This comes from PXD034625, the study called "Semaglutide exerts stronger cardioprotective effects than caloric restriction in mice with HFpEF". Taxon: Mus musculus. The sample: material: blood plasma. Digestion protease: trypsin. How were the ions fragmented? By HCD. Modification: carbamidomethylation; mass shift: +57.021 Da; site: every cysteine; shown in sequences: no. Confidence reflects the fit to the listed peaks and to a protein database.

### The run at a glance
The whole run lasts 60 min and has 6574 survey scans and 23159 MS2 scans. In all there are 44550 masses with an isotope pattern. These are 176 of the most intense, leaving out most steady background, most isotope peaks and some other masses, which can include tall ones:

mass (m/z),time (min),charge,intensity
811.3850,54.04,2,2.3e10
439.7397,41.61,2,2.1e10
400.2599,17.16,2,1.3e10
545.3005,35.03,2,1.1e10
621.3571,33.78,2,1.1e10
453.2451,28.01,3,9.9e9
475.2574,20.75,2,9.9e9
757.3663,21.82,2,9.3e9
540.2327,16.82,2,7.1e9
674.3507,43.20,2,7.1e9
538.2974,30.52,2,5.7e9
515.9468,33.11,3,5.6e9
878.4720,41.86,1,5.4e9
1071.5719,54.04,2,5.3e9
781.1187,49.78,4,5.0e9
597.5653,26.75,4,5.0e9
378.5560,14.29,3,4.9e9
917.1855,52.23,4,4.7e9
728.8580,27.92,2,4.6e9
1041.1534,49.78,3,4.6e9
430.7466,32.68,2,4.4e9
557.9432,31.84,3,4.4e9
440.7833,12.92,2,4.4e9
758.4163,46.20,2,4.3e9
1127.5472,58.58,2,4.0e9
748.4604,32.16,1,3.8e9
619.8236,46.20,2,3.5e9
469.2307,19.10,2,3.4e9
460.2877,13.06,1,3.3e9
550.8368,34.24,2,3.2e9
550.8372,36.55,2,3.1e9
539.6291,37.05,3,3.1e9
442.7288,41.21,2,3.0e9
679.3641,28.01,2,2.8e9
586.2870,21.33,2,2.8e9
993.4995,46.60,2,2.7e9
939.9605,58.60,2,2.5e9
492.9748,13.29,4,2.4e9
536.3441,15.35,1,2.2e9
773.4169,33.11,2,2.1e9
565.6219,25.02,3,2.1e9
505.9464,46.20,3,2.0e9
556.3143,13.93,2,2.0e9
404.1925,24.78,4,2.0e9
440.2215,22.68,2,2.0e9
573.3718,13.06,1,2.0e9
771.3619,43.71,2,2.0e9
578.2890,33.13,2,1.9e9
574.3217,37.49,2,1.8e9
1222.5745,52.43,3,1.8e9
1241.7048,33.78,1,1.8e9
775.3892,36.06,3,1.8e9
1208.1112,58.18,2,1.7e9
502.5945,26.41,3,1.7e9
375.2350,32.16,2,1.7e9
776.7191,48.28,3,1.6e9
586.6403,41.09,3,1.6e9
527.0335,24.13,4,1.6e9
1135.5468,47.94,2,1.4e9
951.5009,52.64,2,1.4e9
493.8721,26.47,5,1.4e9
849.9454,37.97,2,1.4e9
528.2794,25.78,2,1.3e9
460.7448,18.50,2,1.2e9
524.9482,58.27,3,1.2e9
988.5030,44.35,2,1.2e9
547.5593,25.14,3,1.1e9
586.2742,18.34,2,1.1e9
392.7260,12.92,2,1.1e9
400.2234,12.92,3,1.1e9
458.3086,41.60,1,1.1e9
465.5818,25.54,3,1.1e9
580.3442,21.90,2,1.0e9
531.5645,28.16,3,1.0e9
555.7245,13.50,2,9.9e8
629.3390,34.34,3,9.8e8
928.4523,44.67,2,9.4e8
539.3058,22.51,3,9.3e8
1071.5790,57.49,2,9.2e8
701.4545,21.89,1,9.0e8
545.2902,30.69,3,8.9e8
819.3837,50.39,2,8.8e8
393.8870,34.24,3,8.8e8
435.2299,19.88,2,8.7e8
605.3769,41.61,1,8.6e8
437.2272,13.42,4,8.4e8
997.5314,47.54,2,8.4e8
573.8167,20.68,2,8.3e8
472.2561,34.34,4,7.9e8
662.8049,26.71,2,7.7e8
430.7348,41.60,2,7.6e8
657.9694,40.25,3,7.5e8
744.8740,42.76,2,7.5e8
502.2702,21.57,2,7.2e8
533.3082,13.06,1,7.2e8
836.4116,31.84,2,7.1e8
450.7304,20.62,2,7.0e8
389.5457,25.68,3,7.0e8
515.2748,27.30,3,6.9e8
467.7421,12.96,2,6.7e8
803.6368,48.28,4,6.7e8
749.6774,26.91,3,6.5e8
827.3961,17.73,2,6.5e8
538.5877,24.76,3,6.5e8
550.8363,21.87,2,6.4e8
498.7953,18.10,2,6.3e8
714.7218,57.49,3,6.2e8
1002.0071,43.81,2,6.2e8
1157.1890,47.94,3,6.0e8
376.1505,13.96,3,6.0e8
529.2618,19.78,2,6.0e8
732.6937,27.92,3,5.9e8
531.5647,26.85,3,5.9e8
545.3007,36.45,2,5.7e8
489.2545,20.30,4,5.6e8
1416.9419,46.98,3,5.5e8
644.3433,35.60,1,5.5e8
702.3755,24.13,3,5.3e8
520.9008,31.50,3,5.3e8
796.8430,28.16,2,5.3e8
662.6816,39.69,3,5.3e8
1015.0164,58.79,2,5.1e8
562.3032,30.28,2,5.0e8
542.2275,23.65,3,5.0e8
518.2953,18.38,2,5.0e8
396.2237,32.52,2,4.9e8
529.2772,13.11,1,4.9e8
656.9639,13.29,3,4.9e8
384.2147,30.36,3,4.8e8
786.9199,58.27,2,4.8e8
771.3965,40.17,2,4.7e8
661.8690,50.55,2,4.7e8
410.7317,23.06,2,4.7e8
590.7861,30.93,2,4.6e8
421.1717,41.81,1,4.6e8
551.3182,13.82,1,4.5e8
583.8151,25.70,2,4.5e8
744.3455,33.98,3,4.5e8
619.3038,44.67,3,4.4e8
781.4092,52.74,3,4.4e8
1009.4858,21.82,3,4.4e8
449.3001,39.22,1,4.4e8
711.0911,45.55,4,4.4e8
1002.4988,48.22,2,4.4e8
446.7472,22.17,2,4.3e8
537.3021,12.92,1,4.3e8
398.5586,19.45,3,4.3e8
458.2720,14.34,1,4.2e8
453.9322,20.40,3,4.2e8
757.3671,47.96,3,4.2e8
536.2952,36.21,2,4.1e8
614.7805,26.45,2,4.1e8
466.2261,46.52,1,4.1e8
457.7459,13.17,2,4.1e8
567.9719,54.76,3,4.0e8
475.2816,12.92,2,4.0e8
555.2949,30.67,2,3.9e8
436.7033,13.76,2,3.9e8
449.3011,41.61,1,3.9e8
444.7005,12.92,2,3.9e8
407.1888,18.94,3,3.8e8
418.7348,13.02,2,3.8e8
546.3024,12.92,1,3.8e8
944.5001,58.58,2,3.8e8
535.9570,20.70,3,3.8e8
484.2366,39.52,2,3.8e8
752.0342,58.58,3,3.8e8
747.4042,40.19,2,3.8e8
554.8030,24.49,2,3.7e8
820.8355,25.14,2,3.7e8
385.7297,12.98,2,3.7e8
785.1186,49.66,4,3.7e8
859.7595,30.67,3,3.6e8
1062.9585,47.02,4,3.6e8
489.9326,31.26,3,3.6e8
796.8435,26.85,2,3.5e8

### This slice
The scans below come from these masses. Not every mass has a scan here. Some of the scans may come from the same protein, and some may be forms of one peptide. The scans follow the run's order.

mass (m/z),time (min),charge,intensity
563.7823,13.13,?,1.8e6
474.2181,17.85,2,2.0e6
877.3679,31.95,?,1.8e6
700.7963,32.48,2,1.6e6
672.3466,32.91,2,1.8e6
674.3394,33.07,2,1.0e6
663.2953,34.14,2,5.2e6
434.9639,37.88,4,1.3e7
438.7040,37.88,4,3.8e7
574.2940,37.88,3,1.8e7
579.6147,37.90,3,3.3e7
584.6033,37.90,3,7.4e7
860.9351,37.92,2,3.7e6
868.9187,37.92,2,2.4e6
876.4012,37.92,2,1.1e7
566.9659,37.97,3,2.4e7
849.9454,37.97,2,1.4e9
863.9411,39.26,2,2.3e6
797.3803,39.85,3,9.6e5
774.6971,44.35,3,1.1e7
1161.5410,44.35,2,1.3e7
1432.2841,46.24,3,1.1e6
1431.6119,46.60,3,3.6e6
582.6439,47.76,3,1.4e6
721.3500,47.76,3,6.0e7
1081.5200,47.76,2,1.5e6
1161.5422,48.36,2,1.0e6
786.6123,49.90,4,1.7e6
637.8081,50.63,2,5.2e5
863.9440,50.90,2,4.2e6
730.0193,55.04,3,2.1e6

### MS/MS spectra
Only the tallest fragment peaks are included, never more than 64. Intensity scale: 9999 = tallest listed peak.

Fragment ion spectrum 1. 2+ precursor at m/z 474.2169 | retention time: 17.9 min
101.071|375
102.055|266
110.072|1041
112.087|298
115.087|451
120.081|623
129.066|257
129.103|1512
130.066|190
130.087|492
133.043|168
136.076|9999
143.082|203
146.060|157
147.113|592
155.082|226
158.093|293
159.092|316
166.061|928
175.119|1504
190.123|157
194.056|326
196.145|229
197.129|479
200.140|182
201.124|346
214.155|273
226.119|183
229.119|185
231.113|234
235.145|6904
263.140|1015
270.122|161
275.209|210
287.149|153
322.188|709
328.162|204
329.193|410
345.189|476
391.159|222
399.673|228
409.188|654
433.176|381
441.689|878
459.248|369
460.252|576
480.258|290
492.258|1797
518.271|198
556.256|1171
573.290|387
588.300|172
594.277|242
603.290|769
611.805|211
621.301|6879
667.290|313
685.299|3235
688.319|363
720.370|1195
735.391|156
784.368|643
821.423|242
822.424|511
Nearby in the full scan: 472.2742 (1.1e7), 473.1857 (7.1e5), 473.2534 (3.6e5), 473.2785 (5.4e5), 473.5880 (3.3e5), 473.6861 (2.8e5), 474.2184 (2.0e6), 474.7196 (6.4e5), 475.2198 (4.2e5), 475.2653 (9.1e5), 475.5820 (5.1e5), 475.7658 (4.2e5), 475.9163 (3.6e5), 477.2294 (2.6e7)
Rank 1: YVEFSM[+15.9949]R (confidence 99%)
Protein: Histidine-rich glycoprotein (Hrg, Q9ESB3)
What each peak is:
102.06: E immonium
112.09: R-NH3 immonium
120.08: F immonium
136.08: Y immonium
158.09: y1-NH3
175.12: y1
201.12: int. VE-CO
229.12: int. VE
235.15: a2
263.14: b2
345.19: y3-CH4SO
409.19: y3
492.26: y4-CH4SO
556.26: y4
621.30: y5-CH4SO
667.29: y5-H2O
685.30: y5
720.37: y6-CH4SO
784.37: y6

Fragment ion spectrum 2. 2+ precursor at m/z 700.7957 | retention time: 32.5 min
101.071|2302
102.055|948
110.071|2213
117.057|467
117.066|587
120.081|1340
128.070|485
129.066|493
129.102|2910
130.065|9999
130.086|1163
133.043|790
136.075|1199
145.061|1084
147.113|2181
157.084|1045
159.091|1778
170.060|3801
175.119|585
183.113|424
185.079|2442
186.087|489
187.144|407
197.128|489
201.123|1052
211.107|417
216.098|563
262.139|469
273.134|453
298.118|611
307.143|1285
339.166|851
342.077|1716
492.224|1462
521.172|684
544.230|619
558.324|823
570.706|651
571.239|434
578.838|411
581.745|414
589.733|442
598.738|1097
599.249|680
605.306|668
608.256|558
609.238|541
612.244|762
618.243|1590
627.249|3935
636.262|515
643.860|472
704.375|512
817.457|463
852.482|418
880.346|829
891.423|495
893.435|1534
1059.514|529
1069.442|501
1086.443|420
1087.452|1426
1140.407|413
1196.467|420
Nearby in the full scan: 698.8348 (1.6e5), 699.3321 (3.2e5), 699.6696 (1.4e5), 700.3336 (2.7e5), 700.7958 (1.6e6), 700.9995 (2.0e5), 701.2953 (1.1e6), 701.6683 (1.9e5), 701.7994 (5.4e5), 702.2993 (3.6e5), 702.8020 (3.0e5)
Rank 1: WQSEIVIGQCK + an iron(III) ion in place of three protons (+52.911 Da) (site open) (confidence 90%)
Protein: Histidine-rich glycoprotein (Hrg, Q9ESB3)
What each peak is:
101.07: Q immonium
129.10: y1-H2O
130.09: y1-NH3
133.04: C(cam) immonium
147.11: y1
159.09: W immonium
298.12: b2-NH3
307.14: y2
492.22: y4
605.31: y5
704.38: y6
817.46: y7
1086.44: y9

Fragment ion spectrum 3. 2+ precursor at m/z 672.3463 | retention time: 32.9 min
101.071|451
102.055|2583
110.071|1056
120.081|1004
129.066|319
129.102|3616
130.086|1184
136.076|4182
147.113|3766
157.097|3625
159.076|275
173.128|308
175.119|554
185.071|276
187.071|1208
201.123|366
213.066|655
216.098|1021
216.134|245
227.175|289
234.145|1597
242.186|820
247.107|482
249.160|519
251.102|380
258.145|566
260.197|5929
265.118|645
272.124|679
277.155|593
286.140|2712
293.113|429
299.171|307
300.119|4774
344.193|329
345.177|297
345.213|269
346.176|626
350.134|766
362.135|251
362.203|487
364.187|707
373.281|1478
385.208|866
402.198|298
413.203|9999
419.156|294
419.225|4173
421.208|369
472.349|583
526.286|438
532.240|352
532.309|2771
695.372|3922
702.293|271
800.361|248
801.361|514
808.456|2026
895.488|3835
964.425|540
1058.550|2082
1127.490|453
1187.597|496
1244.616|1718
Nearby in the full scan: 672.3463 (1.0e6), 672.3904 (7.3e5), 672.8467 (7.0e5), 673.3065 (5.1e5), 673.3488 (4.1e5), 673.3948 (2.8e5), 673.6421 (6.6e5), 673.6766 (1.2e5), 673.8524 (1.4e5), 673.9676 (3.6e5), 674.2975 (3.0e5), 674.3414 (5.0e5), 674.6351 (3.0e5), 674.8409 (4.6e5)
Rank 1: VGEYSLYIGQSK (confidence 99%)
Protein: Serum amyloid P-component (Apcs, P12246)
What each peak is:
101.07: Q immonium
102.06: E immonium
129.10: a2
130.09: y1-NH3
136.08: Y immonium
147.11: y1
157.10: b2
159.08: int. GE-CO
173.13: int. SL-CO
187.07: int. GE
201.12: int. SL
216.10: int. QS
216.13: y2-H2O
234.15: y2
249.16: int. LY-CO
251.10: int. YS
258.15: a3
265.12: int. EY-CO
277.16: int. LY
286.14: b3
293.11: int. EY
299.17: int. IGQ
344.19: y3-H2O
345.18: y3-NH3
346.18: int. YSL-H2O
350.13: int. GEY
362.20: y3
364.19: int. YSL
402.20: y4-NH3
419.23: y4
532.31: y5
695.37: y6
808.46: y7
895.49: y8
1058.55: y9
1187.60: y10
1244.62: y11

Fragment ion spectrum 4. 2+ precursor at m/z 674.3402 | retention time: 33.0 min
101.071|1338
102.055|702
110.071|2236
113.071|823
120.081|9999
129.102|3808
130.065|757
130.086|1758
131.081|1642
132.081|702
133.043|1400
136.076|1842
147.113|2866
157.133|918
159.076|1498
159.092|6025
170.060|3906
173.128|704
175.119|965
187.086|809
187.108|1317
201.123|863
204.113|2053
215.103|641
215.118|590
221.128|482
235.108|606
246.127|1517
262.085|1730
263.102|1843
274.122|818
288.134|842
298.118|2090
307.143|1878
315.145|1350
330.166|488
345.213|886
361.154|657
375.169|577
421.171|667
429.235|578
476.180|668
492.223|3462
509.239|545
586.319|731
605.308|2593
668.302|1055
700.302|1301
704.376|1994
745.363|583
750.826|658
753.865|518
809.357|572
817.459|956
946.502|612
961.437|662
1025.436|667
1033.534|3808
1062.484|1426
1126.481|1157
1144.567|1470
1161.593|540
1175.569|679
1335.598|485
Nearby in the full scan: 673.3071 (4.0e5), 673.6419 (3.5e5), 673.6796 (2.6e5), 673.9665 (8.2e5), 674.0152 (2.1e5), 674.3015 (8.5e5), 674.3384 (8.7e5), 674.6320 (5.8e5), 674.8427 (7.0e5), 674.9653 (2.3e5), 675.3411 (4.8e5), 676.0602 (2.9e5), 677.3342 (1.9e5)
Against scan 2, this peptide measures about 52.91 Da lighter. Recurring here: that scan's y1, y2, y4, y5, y6 and y7. Shifted by that mass: that scan's y9 to 1033.53.
Rank 1: WQSEIVIGQCK (confidence 99%)
Protein: Histidine-rich glycoprotein (Hrg, Q9ESB3)
What each peak is:
101.07: Q immonium
102.06: E immonium
129.10: y1-H2O
130.09: y1-NH3
133.04: C(cam) immonium
147.11: y1
159.09: W immonium
298.12: b2-NH3
307.14: y2
315.15: b2
330.17: int. SEI
429.24: int. SEIV
492.22: y4
605.31: y5
704.38: y6
817.46: y7
946.50: y8
1033.53: y9
1144.57: y10-NH3
1161.59: y10

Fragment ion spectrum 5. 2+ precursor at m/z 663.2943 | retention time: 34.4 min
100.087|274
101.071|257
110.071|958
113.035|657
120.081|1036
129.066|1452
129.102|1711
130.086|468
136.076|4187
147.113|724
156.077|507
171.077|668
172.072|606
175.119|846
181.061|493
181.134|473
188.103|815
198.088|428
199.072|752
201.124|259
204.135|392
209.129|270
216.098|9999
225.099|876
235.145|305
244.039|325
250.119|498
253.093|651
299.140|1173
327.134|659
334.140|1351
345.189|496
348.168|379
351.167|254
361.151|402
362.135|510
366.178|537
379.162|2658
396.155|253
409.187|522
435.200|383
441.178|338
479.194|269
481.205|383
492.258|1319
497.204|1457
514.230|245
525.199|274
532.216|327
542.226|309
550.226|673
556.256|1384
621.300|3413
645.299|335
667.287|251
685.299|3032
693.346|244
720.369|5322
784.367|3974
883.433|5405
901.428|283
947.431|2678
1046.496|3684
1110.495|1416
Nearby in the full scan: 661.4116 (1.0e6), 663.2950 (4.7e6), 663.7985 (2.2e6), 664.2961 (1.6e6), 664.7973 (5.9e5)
Relative to scan 1, this peptide measures about 378.15 Da heavier. The peaks in common include scan 1's y1, y3, y4, y5 and y6.
Rank 1: TNYYVEFSM[+15.9949]R (confidence 99%)
Protein: Histidine-rich glycoprotein (Hrg, Q9ESB3)
What each peak is:
120.08: F immonium
136.08: Y immonium
175.12: y1
188.10: a2
198.09: b2-H2O
199.07: b2-NH3
216.10: b2
299.14: int. YY-CO
327.13: int. YY
345.19: y3-CH4SO
351.17: a3
361.15: b3-H2O
362.14: b3-NH3
379.16: b3
409.19: y3
441.18: int. NYY
492.26: y4-CH4SO
514.23: a4
525.20: b4-NH3
542.23: b4
556.26: y4
621.30: y5-CH4SO
667.29: y5-H2O
685.30: y5
720.37: y6-CH4SO
784.37: y6
883.43: y7-CH4SO
947.43: y7
1046.50: y8-CH4SO
1110.50: y8

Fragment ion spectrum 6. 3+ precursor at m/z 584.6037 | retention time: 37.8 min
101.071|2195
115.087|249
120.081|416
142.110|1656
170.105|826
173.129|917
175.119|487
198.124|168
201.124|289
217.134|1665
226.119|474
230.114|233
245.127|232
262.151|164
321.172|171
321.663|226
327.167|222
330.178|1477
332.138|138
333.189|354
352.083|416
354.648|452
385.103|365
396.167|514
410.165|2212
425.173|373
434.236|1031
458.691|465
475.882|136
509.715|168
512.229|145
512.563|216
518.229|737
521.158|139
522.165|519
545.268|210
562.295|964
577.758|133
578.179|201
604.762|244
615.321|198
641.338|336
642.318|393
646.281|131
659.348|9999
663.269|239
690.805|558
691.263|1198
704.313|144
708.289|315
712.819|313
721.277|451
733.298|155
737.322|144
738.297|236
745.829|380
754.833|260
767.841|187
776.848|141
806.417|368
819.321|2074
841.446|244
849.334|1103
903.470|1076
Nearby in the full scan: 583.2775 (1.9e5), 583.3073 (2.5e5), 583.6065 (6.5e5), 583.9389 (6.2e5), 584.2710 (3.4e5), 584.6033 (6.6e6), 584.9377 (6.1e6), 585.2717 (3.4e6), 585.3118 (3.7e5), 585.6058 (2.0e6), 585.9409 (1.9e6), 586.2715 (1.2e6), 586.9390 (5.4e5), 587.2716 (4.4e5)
Rank 1: SLQPEIQPFPQTASR with an iron(III) ion in place of three protons (+52.911 Da); the site is not settled (confidence 90%)
Protein: Histidine-rich glycoprotein (Hrg, Q9ESB3)
What each peak is:
101.07: Q immonium
120.08: F immonium
173.13: a2
175.12: y1
198.12: int. QP-CO
201.12: b2
226.12: int. QP
230.11: int. QT
245.13: y2-NH3
262.15: y2
321.17: y6-H2O++
321.66: y6-NH3++
327.17: int. PQT
330.18: y6++
333.19: y3
434.24: y4
521.16: int. LQPE[+52.9115]
545.27: y5-NH3
562.30: y5
641.34: y6-H2O
642.32: y6-NH3
659.35: y6
721.28: b6
806.42: y7
849.33: b7
903.47: y8

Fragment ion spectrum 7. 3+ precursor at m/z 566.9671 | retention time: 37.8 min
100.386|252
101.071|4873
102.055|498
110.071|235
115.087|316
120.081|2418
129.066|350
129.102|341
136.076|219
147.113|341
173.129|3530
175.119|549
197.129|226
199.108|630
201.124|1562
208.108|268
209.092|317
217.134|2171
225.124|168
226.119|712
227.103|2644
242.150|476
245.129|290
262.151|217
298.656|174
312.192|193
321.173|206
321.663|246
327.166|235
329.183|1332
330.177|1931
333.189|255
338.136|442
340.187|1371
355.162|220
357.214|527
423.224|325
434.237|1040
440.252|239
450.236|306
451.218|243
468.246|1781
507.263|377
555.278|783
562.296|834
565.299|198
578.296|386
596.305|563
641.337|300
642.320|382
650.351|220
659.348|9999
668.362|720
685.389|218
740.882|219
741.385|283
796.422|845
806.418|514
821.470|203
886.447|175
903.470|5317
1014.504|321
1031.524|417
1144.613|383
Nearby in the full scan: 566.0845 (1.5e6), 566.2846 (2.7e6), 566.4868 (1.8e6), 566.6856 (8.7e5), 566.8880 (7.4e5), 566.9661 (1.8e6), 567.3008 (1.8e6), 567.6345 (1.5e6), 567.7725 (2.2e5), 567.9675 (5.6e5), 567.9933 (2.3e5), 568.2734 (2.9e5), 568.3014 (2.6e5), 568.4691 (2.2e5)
Compared with scan 6, this peptide measures about 52.91 Da lighter. Recurring here: that scan's y2, y3, y4, y5, y6, y6++, y7 and y8. Moved by the same mass: scan 6's b6 to 668.36, b7 to 796.42.
Rank 1: SLQPEIQPFPQTASR (confidence 99%)
Protein: Histidine-rich glycoprotein (Hrg, Q9ESB3)
What each peak is:
101.07: Q immonium
102.06: E immonium
120.08: F immonium
173.13: a2
175.12: y1
199.11: int. PE-CO
201.12: b2
209.09: int. PE-H2O
217.13: int. PF-CO
226.12: int. QP
227.10: int. PE
242.15: int. LQ
245.13: int. PF
262.15: y2
321.17: y6-H2O++
321.66: y6-NH3++
327.17: int. PQT
329.18: b3
330.18: y6++
333.19: y3
340.19: int. PEI
355.16: int. QPE
434.24: y4
468.25: int. LQPE
507.26: y9-H2O++
555.28: b5
562.30: y5
565.30: int. PEIQP
641.34: y6-H2O
642.32: y6-NH3
650.35: b6-H2O
659.35: y6
668.36: b6
740.88: y13-H2O++
741.39: y13-H2O++ isotope
796.42: b7
806.42: y7
886.45: y8-NH3
903.47: y8
1014.50: y9-NH3
1031.52: y9
1144.61: y10

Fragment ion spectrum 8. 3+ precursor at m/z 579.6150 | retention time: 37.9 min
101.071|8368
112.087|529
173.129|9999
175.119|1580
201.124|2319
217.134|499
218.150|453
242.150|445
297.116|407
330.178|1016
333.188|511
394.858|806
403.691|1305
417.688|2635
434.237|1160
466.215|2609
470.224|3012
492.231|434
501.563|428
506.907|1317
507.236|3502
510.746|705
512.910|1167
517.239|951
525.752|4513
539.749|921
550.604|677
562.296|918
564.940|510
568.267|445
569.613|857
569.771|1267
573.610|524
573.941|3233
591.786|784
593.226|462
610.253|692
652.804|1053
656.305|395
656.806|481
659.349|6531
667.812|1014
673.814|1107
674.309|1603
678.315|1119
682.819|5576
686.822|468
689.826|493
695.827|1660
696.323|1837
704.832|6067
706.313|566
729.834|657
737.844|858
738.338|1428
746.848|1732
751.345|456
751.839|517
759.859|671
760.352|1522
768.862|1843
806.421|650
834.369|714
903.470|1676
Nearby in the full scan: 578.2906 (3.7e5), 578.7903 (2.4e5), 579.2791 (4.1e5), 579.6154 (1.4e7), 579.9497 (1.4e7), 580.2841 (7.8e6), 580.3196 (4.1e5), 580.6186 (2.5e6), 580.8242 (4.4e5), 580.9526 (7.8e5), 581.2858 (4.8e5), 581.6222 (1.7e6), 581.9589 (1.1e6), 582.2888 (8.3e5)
Relative to scan 7, this peptide measures about 37.94 Da heavier. Shared peaks include that scan's y1, y3, y4, y5, y6, y6++, y7 and y8. Shifted by that mass: that scan's b5 to 593.23, b6 to 706.31, b7 to 834.37.
Rank 1: SLQPEIQPFPQTASR, carrying a calcium ion in place of two protons (+37.947 Da) at an undetermined site (confidence 90%)
Protein: Histidine-rich glycoprotein (Hrg, Q9ESB3)
What each peak is:
101.07: Q immonium
112.09: R-NH3 immonium
173.13: a2
175.12: y1
201.12: b2
242.15: int. LQ
330.18: y6++
333.19: y3
434.24: y4
470.22: y12+++
512.91: y13+++
550.60: y14+++
562.30: y5
573.61: precursor-H2O+++
573.94: precursor-NH3+++
593.23: b5
656.31: y11++
656.81: y11++ isotope
659.35: y6
678.32: a6
695.83: y12-H2O++
696.32: y12-NH3++
704.83: y12++
706.31: b6
759.86: y13-H2O++
760.35: y13-NH3++
768.86: y13++
806.42: y7
834.37: b7
903.47: y8

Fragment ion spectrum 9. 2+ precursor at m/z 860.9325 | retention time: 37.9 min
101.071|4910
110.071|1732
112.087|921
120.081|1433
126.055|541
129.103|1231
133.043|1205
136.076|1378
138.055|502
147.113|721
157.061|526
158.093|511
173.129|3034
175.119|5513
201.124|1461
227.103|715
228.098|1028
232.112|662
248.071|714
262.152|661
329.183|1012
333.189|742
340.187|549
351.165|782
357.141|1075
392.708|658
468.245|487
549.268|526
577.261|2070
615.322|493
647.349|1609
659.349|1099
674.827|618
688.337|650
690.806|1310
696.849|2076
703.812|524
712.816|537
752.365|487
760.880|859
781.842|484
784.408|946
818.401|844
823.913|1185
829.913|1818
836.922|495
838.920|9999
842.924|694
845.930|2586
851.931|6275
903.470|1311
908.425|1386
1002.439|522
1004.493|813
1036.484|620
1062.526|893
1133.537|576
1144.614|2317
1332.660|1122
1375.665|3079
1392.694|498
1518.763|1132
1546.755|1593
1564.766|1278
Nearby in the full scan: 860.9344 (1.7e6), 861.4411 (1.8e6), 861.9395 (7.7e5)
Relative to scan 7, this peptide measures about 21.97 Da heavier. The peaks in common include scan 7's b2, b3, y1, y2, y3, y6, y8 and y10. Shifted by that mass: scan 7's b5 to 577.26, b7 to 818.40.
Rank 1: SLQPEIQPFPQTASR with a sodium ion in place of a proton (+21.982 Da) (unlocalised) (confidence 90%)
Protein: Histidine-rich glycoprotein (Hrg, Q9ESB3)
What each peak is:
101.07: Q immonium
112.09: R-NH3 immonium
120.08: F immonium
158.09: y1-NH3
173.13: a2
175.12: y1
201.12: b2
262.15: y2
329.18: b3
333.19: y3
549.27: a5
577.26: b5
659.35: y6
688.34: y12-NH3++
696.85: y12++
752.37: y13-NH3++
760.88: y13++
818.40: b7
851.93: precursor-H2O++
903.47: y8
1062.53: b9
1144.61: y10
1375.67: y12-NH3
1392.69: y12
1518.76: a14
1546.76: b14

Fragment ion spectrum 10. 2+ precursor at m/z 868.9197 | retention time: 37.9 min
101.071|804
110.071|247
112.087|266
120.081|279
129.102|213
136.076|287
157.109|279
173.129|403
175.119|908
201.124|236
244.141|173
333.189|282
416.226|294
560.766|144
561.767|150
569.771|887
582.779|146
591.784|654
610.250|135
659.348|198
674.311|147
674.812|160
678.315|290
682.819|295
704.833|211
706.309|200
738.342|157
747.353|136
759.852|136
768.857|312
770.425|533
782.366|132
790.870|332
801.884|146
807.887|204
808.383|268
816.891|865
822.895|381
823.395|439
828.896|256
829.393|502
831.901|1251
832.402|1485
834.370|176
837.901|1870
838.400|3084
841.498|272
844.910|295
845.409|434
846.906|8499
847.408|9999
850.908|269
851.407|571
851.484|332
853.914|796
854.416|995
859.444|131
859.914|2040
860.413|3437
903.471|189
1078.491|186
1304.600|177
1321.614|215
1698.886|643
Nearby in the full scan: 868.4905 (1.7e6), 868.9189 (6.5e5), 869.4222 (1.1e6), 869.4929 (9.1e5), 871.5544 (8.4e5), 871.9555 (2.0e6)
Rank 1: SLQPEIQPFPQTASR with a calcium ion in place of two protons (+37.947 Da); the site is not settled (confidence 45%) / something else (confidence 55%)
Protein: Histidine-rich glycoprotein (Hrg, Q9ESB3), if the peptide is right
What each peak is:
101.07: Q immonium
112.09: R-NH3 immonium
120.08: F immonium
157.11: y1-H2O
173.13: a2
175.12: y1
201.12: b2
244.14: y2-H2O
333.19: y3
416.23: y4-H2O
659.35: y6
678.32: a6
704.83: y12++
706.31: b6
759.85: y13-H2O++
768.86: y13++
816.89: y14-NH3++
834.37: b7
859.91: precursor-H2O++
860.41: precursor-NH3++
903.47: y8
1078.49: b9

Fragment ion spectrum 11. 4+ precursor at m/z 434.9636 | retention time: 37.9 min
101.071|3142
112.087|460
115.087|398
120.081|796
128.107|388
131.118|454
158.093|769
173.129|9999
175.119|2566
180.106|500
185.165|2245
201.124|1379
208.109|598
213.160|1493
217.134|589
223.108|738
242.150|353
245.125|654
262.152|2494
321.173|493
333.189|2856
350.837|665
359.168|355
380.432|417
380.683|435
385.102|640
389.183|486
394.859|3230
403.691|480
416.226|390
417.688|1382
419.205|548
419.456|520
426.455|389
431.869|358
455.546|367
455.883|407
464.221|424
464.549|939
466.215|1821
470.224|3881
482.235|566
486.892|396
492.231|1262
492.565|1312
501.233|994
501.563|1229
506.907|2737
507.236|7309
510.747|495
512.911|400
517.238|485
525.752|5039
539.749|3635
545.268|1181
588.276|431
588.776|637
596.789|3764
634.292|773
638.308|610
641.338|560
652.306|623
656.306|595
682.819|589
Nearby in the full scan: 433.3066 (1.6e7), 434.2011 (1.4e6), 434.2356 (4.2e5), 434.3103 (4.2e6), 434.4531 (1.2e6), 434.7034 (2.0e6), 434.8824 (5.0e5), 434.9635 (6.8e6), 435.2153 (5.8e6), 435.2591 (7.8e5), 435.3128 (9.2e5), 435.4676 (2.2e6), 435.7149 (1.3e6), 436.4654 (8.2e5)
Rank 1: SLQPEIQPFPQTASR, carrying a calcium ion in place of two protons (+37.947 Da) at an undetermined site (confidence 40%) / something else (confidence 60%)
Protein: Histidine-rich glycoprotein (Hrg, Q9ESB3), if the peptide is right
What each peak is:
101.07: Q immonium
112.09: R-NH3 immonium
120.08: F immonium
158.09: y1-NH3
173.13: a2
175.12: y1
201.12: b2
245.13: y2-NH3
262.15: y2
321.17: y6-H2O++
333.19: y3
416.23: y4-H2O
545.27: y5-NH3
641.34: y6-H2O
656.31: y11++

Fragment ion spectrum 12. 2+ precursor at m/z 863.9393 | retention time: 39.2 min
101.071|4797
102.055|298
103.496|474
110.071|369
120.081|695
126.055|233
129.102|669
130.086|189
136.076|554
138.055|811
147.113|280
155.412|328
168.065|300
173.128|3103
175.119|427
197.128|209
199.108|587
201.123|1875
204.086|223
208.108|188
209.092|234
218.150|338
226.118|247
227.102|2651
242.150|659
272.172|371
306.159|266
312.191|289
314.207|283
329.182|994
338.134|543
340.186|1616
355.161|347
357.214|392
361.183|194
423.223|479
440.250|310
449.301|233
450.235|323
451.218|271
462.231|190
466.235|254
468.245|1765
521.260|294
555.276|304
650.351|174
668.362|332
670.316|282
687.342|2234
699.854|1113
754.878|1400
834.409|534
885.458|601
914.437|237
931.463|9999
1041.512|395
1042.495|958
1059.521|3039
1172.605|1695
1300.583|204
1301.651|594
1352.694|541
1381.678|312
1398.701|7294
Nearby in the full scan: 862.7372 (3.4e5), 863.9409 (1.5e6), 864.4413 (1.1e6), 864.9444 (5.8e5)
Compared with scan 7, this peptide measures about 27.98 Da heavier. The peaks in common include scan 7's b2, b3, b5, b6 and y1. Moved by the same mass: scan 7's y3 to 361.18, y4 to 462.23, y6 to 687.34, y7 to 834.41, y8 to 931.46.
Rank 1: SLQPEIQPFPQTAS[+27.9949]R (confidence 85%) / something else (confidence 15%)
Protein: Histidine-rich glycoprotein (Hrg, Q9ESB3)
What each peak is:
101.07: Q immonium
102.06: E immonium
120.08: F immonium
173.13: a2
175.12: y1
199.11: int. PE-CO
201.12: b2
209.09: int. PE-H2O
226.12: int. QP
227.10: int. PE
242.15: int. LQ
329.18: b3
340.19: int. PEI
355.16: int. QPE
361.18: y3
462.23: y4
466.24: y8++
468.25: int. LQPE
521.26: y9-H2O++
555.28: b5
650.35: b6-H2O
668.36: b6
670.32: y6-NH3
687.34: y6
699.85: y12++
754.88: y13-H2O++
834.41: y7
914.44: y8-NH3
931.46: y8
1041.51: y9-H2O
1042.50: y9-NH3
1059.52: y9
1172.61: y10
1301.65: y11
1381.68: y12-NH3
1398.70: y12

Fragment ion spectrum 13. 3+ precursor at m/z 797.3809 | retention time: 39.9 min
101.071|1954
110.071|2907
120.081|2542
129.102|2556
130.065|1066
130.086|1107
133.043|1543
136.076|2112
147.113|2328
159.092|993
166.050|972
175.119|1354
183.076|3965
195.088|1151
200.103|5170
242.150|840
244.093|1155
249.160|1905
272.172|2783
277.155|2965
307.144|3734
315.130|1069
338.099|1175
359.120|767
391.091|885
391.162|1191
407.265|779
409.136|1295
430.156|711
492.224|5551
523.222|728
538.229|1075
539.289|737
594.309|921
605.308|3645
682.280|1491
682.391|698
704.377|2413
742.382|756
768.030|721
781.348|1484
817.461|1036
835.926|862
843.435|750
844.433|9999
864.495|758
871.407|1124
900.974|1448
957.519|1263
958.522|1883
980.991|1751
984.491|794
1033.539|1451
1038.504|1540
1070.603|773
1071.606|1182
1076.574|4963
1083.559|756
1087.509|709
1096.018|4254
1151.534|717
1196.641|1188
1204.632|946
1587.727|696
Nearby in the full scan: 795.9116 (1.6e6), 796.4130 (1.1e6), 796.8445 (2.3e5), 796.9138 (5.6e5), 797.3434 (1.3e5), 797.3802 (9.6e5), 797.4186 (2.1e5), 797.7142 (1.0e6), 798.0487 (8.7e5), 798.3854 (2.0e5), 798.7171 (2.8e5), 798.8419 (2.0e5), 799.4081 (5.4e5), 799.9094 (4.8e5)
Compared with scan 4, this peptide measures about 1042.46 Da heavier. Shared peaks include that scan's y1, y2, y4, y5, y6, y7 and y9.
Rank 1: AQDDCLPSRWQSEIVIGQCK (confidence 99%)
Protein: Histidine-rich glycoprotein (Hrg, Q9ESB3)
What each peak is:
101.07: Q immonium
129.10: y1-H2O
130.09: y1-NH3
133.04: C(cam) immonium
147.11: y1
159.09: W immonium
183.08: b2-NH3
200.10: b2
244.09: int. QD
307.14: y2
315.13: b3
359.12: int. QDD
391.09: int. DDC
430.16: b4
492.22: y4
605.31: y5
704.38: y6
817.46: y7
835.93: y14-NH3++
844.43: y14++
900.97: y15++
980.99: y16++
1033.54: y9
1038.50: y17++
1087.51: y18-NH3++
1096.02: y18++
1151.53: y19-NH3++

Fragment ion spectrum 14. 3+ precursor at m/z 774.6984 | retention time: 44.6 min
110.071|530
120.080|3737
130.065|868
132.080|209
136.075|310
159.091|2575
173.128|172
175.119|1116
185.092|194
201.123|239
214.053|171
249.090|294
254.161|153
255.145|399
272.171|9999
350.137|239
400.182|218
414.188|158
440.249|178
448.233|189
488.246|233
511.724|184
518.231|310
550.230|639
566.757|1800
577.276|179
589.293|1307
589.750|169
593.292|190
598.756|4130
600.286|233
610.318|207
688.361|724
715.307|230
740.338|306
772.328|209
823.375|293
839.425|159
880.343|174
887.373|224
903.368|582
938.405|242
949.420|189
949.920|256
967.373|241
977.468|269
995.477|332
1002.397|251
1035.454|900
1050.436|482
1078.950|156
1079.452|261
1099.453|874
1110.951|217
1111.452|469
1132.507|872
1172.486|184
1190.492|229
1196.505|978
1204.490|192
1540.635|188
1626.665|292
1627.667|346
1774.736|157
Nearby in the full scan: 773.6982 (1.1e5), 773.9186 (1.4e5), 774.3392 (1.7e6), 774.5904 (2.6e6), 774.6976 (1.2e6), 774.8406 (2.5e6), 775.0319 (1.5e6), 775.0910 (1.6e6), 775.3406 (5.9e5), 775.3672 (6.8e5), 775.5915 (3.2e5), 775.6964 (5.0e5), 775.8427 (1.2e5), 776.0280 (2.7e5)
Rank 1: LDGNPLTQSSLPPDM[+15.9949]YECLR (confidence 99%)
Protein: Lumican (Lum, P51885)
What each peak is:
136.08: Y immonium
175.12: y1
201.12: a2
400.18: b4
440.25: int. PLTQ
448.23: y3
518.23: y8-CH4SO++
550.23: y8++
566.76: y9-CH4SO++
577.28: y4
589.75: y9-H2O++
593.29: b6-NH3
598.76: y9++
610.32: b6
740.34: y5
823.38: y6-CH4SO
839.43: b8
887.37: y6
938.41: y7-CH4SO
995.48: b10-H2O
1002.40: y7
1035.45: y8-CH4SO
1099.45: y8
1132.51: y9-CH4SO
1196.51: y9

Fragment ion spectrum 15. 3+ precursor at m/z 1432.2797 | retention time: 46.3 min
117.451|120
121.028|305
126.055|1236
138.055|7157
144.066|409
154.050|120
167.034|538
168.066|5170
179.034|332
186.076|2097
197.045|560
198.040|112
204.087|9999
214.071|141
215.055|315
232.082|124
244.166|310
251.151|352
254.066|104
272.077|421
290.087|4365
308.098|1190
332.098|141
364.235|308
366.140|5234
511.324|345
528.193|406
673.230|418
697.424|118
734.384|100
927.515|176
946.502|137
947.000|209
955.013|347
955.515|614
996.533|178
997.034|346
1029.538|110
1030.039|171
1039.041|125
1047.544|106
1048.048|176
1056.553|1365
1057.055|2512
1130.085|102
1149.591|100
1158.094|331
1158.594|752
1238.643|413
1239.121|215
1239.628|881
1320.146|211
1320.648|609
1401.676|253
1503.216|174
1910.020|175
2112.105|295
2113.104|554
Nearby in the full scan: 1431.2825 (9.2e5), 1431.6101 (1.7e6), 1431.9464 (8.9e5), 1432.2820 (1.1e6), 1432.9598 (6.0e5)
Rank 1: LHINYNNLTESVGPLPK carrying about 2384 Da of N-glycan of unsettled composition, taking the precursor as the M+2 isotope peak (confidence 90%)
Protein: Lumican (Lum, P51885)
What each peak is:
138.06: HexNAc fragment
144.07: HexNAc fragment
168.07: HexNAc-2H2O
186.08: HexNAc-H2O
204.09: HexNAc
244.17: y2
251.15: b2
364.24: b3
366.14: HexHexNAc
511.32: y5
528.19: Hex2HexNAc
697.42: y7
927.52: y9
955.01: Y0++
955.52: Y0++ isotope
1056.55: Y1++
1057.06: Y1++ isotope
1158.09: Y2++
1158.59: Y2++ isotope
1239.12: Y3++
1320.15: Y4++
1320.65: Y4++ isotope
2112.11: Y1
2113.10: Y1 isotope

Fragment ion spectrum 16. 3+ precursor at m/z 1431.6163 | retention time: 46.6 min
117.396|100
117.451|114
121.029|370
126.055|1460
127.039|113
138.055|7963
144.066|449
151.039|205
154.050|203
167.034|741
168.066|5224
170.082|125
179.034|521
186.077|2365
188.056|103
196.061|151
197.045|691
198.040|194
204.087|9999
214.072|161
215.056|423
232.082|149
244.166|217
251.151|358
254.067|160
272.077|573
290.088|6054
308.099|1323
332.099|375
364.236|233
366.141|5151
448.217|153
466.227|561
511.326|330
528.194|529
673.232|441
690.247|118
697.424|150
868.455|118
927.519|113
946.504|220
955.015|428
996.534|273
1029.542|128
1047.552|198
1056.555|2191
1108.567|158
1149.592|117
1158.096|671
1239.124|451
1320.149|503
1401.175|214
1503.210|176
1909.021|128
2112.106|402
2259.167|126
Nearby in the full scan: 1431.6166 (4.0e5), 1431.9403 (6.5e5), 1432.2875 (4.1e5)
Rank 1: LHINYNNLTESVGPLPK, glycosylated (about 2384 Da of glycan, composition uncertain) (confidence 90%)
Protein: Lumican (Lum, P51885)
What each peak is:
138.06: HexNAc fragment
144.07: HexNAc fragment
168.07: HexNAc-2H2O
186.08: HexNAc-H2O
204.09: HexNAc
244.17: y2
251.15: b2
364.24: b3
366.14: HexHexNAc
511.33: y5
528.19: Hex2HexNAc
697.42: y7
927.52: y9
955.02: Y0++
1056.56: Y1++
1158.10: Y2++
1239.12: Y3++
1320.15: Y4++
1401.18: Y5++
1909.02: Y0
2112.11: Y1

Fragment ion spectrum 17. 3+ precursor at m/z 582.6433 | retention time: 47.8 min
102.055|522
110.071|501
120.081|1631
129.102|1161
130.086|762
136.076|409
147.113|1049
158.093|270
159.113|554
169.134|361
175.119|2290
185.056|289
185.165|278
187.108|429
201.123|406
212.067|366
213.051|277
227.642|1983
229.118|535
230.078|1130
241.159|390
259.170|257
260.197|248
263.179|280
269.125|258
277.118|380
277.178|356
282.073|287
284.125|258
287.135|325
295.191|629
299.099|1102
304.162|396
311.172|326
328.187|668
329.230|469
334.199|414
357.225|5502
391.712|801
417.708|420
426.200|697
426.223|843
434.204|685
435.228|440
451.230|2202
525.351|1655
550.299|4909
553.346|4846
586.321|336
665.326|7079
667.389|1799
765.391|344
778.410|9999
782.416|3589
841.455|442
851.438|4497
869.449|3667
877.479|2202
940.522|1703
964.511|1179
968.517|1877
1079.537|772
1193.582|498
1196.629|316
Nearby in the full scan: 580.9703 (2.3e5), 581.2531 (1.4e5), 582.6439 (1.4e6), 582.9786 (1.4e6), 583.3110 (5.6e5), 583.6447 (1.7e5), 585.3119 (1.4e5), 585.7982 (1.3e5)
Rank 1: RSLPVNDSVLDVFER (confidence 99%)
Protein: Complement component C8 gamma chain (C8g, Q8VCG4)
What each peak is:
102.06: E immonium
120.08: F immonium
158.09: y1-NH3
159.11: int. SV-CO
175.12: y1
187.11: int. SV
201.12: int. SL
227.64: b4++
229.12: int. LD
230.08: int. ND
277.12: int. FE
277.18: b5++
287.14: y2-NH3
304.16: y2
311.17: int. PVN
328.19: int. VLD
329.23: a3
334.20: b6++
357.23: b3
391.71: b7++
426.20: int. PVND
426.22: b8-H2O++
434.20: y3-NH3
435.23: b8++
451.23: y3
525.35: a5
550.30: y4
553.35: b5
665.33: y5
667.39: b6
765.39: b7-NH3
778.41: y6
782.42: b7
841.46: a8
851.44: b8-H2O
869.45: b8
877.48: y7
940.52: a9
964.51: y8
968.52: b9
1079.54: y9
1193.58: y10
1196.63: b11

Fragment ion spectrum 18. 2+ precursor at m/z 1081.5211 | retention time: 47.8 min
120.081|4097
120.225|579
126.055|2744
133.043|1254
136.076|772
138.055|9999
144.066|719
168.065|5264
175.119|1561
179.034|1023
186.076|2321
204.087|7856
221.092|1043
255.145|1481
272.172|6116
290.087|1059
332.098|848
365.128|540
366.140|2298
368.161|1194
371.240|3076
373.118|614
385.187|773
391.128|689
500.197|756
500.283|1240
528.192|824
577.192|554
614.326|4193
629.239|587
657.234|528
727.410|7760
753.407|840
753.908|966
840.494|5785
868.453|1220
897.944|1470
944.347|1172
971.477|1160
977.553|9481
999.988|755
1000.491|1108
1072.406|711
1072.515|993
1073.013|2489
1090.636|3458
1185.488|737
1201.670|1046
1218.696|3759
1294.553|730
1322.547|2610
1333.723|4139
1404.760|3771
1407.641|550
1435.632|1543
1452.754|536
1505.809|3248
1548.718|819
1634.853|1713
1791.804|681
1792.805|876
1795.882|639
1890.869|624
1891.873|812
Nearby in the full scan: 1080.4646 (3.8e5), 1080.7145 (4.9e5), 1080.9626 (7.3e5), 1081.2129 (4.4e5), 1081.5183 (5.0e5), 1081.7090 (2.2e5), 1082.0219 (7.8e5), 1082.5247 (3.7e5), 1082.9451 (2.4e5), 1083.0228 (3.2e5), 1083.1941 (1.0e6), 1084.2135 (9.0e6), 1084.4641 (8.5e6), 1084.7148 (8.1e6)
Rank 1: YGFCETADQLHILNEVPR (confidence 99%)
Protein: Complement component C8 gamma chain (C8g, Q8VCG4)
What each peak is:
120.08: F immonium
133.04: C(cam) immonium
136.08: Y immonium
175.12: y1
221.09: b2
255.15: y2-NH3
272.17: y2
365.13: int. GFC
368.16: b3
371.24: y3
373.12: int. CET-H2O
391.13: int. CET
500.20: a4
500.28: y4
528.19: b4
614.33: y5
629.24: a5
657.23: b5
727.41: y6
753.41: y13++
753.91: y13++ isotope
840.49: y7
897.94: y15++
944.35: b8
971.48: y16++
977.55: y8
999.99: y17++
1000.49: y17++ isotope
1072.41: b9
1072.52: precursor-H2O++
1073.01: precursor-NH3++
1090.64: y9
1185.49: b10
1201.67: y10-NH3
1218.70: y10
1294.55: a11
1322.55: b11
1333.72: y11
1404.76: y12
1407.64: a12
1435.63: b12
1505.81: y13
1548.72: b13
1634.85: y14
1791.80: b15
1792.81: b15 isotope
1890.87: b16
1891.87: b16 isotope

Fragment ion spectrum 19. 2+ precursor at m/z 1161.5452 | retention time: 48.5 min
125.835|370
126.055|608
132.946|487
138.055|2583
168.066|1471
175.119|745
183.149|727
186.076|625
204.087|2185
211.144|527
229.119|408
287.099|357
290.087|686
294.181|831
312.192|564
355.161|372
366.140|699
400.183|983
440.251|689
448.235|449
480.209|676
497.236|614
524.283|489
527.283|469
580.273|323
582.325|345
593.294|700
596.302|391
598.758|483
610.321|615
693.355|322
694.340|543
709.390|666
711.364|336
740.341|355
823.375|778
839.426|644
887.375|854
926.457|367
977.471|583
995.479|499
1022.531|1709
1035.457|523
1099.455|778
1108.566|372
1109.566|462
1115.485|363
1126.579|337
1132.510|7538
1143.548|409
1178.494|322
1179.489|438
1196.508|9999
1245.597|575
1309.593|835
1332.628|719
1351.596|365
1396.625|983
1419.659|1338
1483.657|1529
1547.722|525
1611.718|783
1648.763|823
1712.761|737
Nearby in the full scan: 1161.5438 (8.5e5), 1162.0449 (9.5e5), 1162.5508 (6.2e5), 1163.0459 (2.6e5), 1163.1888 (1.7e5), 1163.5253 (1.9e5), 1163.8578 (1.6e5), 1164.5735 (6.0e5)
The same neutral mass as scan 14, at another charge, but 4 min later. Recurring here: that scan's b6, b8, y1, y3, y5, y6, y8 and y9.
Rank 1: LDGNPLTQSSLPPDM[+15.9949]YECLR (confidence 99%)
Protein: Lumican (Lum, P51885)
What each peak is:
175.12: y1
183.15: int. PL-CO
211.14: int. PL
229.12: b2
287.10: int. DGN
294.18: int. PLT-H2O
312.19: int. PLT
400.18: b4
440.25: int. PLTQ
448.24: y3
480.21: b5-NH3
497.24: b5
527.28: int. PLTQS
582.33: a6
593.29: b6-NH3
610.32: b6
693.36: b7-H2O
694.34: b7-NH3
711.36: b7
740.34: y5
823.38: y6-CH4SO
839.43: b8
887.38: y6
926.46: b9
995.48: b10-H2O
1035.46: y8-CH4SO
1099.46: y8
1108.57: b11-H2O
1109.57: b11-H2O isotope
1126.58: b11
1132.51: y9-CH4SO
1178.49: y9-H2O
1179.49: y9-NH3
1196.51: y9
1245.60: y10-CH4SO
1309.59: y10
1332.63: y11-CH4SO
1396.63: y11
1419.66: y12-CH4SO
1483.66: y12
1547.72: y13-CH4SO
1611.72: y13
1648.76: y14-CH4SO
1712.76: y14

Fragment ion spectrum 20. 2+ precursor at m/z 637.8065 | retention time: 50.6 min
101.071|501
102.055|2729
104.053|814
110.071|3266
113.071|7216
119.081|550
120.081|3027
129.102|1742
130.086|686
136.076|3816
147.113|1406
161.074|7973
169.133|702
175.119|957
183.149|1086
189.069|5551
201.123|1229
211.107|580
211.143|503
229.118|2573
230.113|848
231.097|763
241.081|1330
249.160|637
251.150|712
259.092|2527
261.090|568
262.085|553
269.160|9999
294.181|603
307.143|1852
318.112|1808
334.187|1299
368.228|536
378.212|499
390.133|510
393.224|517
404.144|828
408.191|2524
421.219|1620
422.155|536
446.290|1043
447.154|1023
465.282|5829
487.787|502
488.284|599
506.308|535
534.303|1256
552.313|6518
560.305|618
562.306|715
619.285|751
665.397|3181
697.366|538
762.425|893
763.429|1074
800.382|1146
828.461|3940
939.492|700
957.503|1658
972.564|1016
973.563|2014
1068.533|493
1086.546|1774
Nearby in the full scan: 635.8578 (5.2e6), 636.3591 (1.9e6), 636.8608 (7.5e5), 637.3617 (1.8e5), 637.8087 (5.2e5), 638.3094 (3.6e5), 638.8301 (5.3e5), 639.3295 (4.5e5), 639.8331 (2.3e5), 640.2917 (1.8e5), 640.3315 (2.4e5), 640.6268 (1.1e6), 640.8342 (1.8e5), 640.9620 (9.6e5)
Rank 1: GMEEYLSPVHL (confidence 99%)
Protein: Serum amyloid P-component (Apcs, P12246)
What each peak is:
102.06: E immonium
104.05: M immonium
110.07: H immonium
136.08: Y immonium
161.07: a2
189.07: b2
201.12: int. LS
231.10: int. EE-CO
241.08: int. EE-H2O
251.15: y2-H2O
259.09: int. EE
261.09: int. ME
269.16: y2
318.11: b3
334.19: int. PVH
368.23: y3
390.13: int. MEE
404.14: int. EEY-H2O
421.22: int. SPVH
422.16: int. EEY
447.15: b4
465.28: y4
534.30: y5-H2O
552.31: y5
665.40: y6
828.46: y7
939.49: y8-H2O
957.50: y8
1068.53: y9-H2O
1086.55: y9

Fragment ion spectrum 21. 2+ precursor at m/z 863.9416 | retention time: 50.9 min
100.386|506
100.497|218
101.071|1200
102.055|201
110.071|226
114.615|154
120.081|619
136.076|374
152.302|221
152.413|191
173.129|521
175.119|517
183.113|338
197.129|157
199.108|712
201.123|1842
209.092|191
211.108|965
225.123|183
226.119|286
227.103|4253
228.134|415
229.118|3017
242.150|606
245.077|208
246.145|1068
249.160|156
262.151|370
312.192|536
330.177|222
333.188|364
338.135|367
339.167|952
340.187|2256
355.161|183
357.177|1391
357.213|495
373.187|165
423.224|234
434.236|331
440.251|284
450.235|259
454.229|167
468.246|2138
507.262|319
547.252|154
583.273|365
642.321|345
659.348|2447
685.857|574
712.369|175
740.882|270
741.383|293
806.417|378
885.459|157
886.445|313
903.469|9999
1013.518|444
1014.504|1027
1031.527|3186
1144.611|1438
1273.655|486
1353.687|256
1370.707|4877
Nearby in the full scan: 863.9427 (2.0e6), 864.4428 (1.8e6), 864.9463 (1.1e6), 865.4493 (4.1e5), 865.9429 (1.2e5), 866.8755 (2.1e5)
Against scan 7, this peptide measures about 27.99 Da heavier. The peaks in common include that scan's y2, y3, y4, y6, y7, y8, y9 and y10. Shifted by that mass: that scan's b2 to 229.12, b3 to 357.18, b5 to 583.27.
Rank 1: [+27.9949]-SLQPEIQPFPQTASR (confidence 70%) / S[+27.9949]LQPEIQPFPQTASR (confidence 15%) / something else (confidence 15%)
These differ only in where the modification sits.
Protein: Histidine-rich glycoprotein (Hrg, Q9ESB3)
What each peak is (best match):
101.07: Q immonium
102.06: E immonium
120.08: F immonium
175.12: y1
199.11: int. PE-CO
201.12: a2
209.09: int. PE-H2O
211.11: b2-H2O
226.12: int. QP
227.10: int. PE
229.12: b2
242.15: int. LQ
262.15: y2
333.19: y3
339.17: b3-H2O
340.19: int. PEI
355.16: int. QPE
357.18: b3
373.19: int. QPF
434.24: y4
454.23: b4
468.25: int. LQPE
507.26: y9-H2O++
583.27: b5
642.32: y6-NH3
659.35: y6
685.86: y12++
712.37: int. PEIQPF
740.88: y13-H2O++
741.38: y13-H2O++ isotope
806.42: y7
885.46: y8-H2O
886.45: y8-NH3
903.47: y8
1013.52: y9-H2O
1014.50: y9-NH3
1031.53: y9
1144.61: y10
1273.66: y11
1353.69: y12-NH3
1370.71: y12

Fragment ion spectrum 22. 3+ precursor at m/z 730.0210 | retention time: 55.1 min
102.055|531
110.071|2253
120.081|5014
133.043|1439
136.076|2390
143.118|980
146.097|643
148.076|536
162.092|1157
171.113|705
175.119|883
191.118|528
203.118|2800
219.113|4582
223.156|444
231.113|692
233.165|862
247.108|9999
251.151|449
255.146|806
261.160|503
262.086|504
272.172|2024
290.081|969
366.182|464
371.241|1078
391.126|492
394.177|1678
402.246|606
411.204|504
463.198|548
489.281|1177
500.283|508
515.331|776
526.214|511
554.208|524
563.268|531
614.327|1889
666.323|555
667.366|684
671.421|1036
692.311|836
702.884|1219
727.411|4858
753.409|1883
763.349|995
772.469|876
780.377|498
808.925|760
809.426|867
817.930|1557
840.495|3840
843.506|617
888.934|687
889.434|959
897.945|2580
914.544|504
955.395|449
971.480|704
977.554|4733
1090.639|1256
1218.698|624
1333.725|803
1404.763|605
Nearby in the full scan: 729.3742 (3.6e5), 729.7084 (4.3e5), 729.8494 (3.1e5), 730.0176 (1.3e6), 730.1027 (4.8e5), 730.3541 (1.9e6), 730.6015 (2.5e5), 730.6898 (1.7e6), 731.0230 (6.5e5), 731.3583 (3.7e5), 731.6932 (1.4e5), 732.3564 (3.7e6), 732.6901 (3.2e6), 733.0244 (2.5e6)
Relative to scan 18, the neutral mass is about 26.01 Da heavier. Recurring here: that scan's y8, y9, y10, y11, y12, y13++, y15++ and y16++. Shifted by that mass: scan 18's b2 to 247.11, b3 to 394.18, b4 to 554.21.
Rank 1: [+26.0157]-YGFCETADQLHILNEVPR (confidence 85%) / something else (confidence 15%)
Protein: Complement component C8 gamma chain (C8g, Q8VCG4)
What each peak is:
102.06: E immonium
110.07: H immonium
120.08: F immonium
133.04: C(cam) immonium
136.08: Y immonium
162.09: a1
175.12: y1
219.11: a2
223.16: int. LH-CO
247.11: b2
251.15: int. LH
255.15: y2-NH3
262.09: int. CE-CO
272.17: y2
290.08: int. CE
366.18: a3
371.24: y3
391.13: int. CET
394.18: b3
489.28: y8++
500.28: y4
526.21: a4
554.21: b4
614.33: y5
667.37: y11++
702.88: y12++
727.41: y6
753.41: y13++
808.93: y14-H2O++
809.43: y14-H2O++ isotope
817.93: y14++
840.50: y7
888.93: y15-H2O++
889.43: y15-NH3++
897.95: y15++
971.48: y16++
977.55: y8
1090.64: y9
1218.70: y10
1333.73: y11
1404.76: y12

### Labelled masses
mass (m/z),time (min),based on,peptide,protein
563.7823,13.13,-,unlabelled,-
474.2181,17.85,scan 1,YVEFSM[+15.9949]R,Hrg
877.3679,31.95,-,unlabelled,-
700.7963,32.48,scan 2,"WQSEIVIGQCK and an iron(III) ion in place of three protons (+52.911 Da), position not fixed by the fragments",Hrg
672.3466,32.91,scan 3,VGEYSLYIGQSK,Apcs
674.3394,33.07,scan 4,WQSEIVIGQCK,Hrg
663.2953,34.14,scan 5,TNYYVEFSM[+15.9949]R,Hrg
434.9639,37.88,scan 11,"SLQPEIQPFPQTASR, carrying a calcium ion in place of two protons (+37.947 Da) at an undetermined site (only a guess)","Hrg, if the peptide is right"
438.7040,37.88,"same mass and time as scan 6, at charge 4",SLQPEIQPFPQTASR + an iron(III) ion in place of three protons (+52.911 Da) (site open),Hrg
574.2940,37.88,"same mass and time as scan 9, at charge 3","SLQPEIQPFPQTASR and a sodium ion in place of a proton (+21.982 Da), position not fixed by the fragments",Hrg
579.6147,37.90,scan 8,SLQPEIQPFPQTASR with a calcium ion in place of two protons (+37.947 Da); the site is not settled,Hrg
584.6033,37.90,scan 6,"SLQPEIQPFPQTASR and an iron(III) ion in place of three protons (+52.911 Da), position not fixed by the fragments",Hrg
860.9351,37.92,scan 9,SLQPEIQPFPQTASR with a sodium ion in place of a proton (+21.982 Da); the site is not settled,Hrg
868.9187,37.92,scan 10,"SLQPEIQPFPQTASR plus a calcium ion in place of two protons (+37.947 Da), site not determined (only a guess)","Hrg, if the peptide is right"
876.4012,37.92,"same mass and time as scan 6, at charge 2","SLQPEIQPFPQTASR, carrying an iron(III) ion in place of three protons (+52.911 Da) at an undetermined site",Hrg
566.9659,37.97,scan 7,SLQPEIQPFPQTASR,Hrg
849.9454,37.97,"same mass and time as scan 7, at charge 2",SLQPEIQPFPQTASR,Hrg
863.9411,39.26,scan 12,SLQPEIQPFPQTAS[+27.9949]R,Hrg
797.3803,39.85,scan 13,AQDDCLPSRWQSEIVIGQCK,Hrg
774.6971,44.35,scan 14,LDGNPLTQSSLPPDM[+15.9949]YECLR,Lum
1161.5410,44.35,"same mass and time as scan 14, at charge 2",LDGNPLTQSSLPPDM[+15.9949]YECLR,Lum
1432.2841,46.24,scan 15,"LHINYNNLTESVGPLPK with an N-glycan of about 2384 Da, composition not settled, taking the precursor as the M+2 isotope peak",Lum
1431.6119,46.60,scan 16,"LHINYNNLTESVGPLPK with an N-glycan of about 2384 Da, composition not settled",Lum
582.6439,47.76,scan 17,RSLPVNDSVLDVFER,C8g
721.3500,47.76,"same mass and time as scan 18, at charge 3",YGFCETADQLHILNEVPR,C8g
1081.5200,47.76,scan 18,YGFCETADQLHILNEVPR,C8g
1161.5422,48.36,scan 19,LDGNPLTQSSLPPDM[+15.9949]YECLR,Lum
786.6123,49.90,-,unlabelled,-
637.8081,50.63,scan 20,GMEEYLSPVHL,Apcs
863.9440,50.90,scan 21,[+27.9949]-SLQPEIQPFPQTASR (site uncertain),Hrg
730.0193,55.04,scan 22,[+26.0157]-YGFCETADQLHILNEVPR,C8g

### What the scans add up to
- Scans 1, 2, 4, 5, 6, 7, 8, 9, 12, 13 and 21: 5 peptides of Histidine-rich glycoprotein (Hrg, Q9ESB3). These scans cover residues 85-104, 190-199 and 488-502 of its 525 residues. Scans 10 and 11 may belong here too.
- Scans 3 and 20: 2 peptides of Serum amyloid P-component (Apcs, P12246). These scans cover residues 88-99 and 104-114 of its 224 residues.
- Scans 14, 15, 16 and 19: 2 peptides of Lumican (Lum, P51885). These scans cover residues 121-137 and 311-330 of its 338 residues.
- Scans 17, 18 and 22: 2 peptides of Complement component C8 gamma chain (C8g, Q8VCG4). These scans cover residues 153-167 and 185-202 of its 202 residues.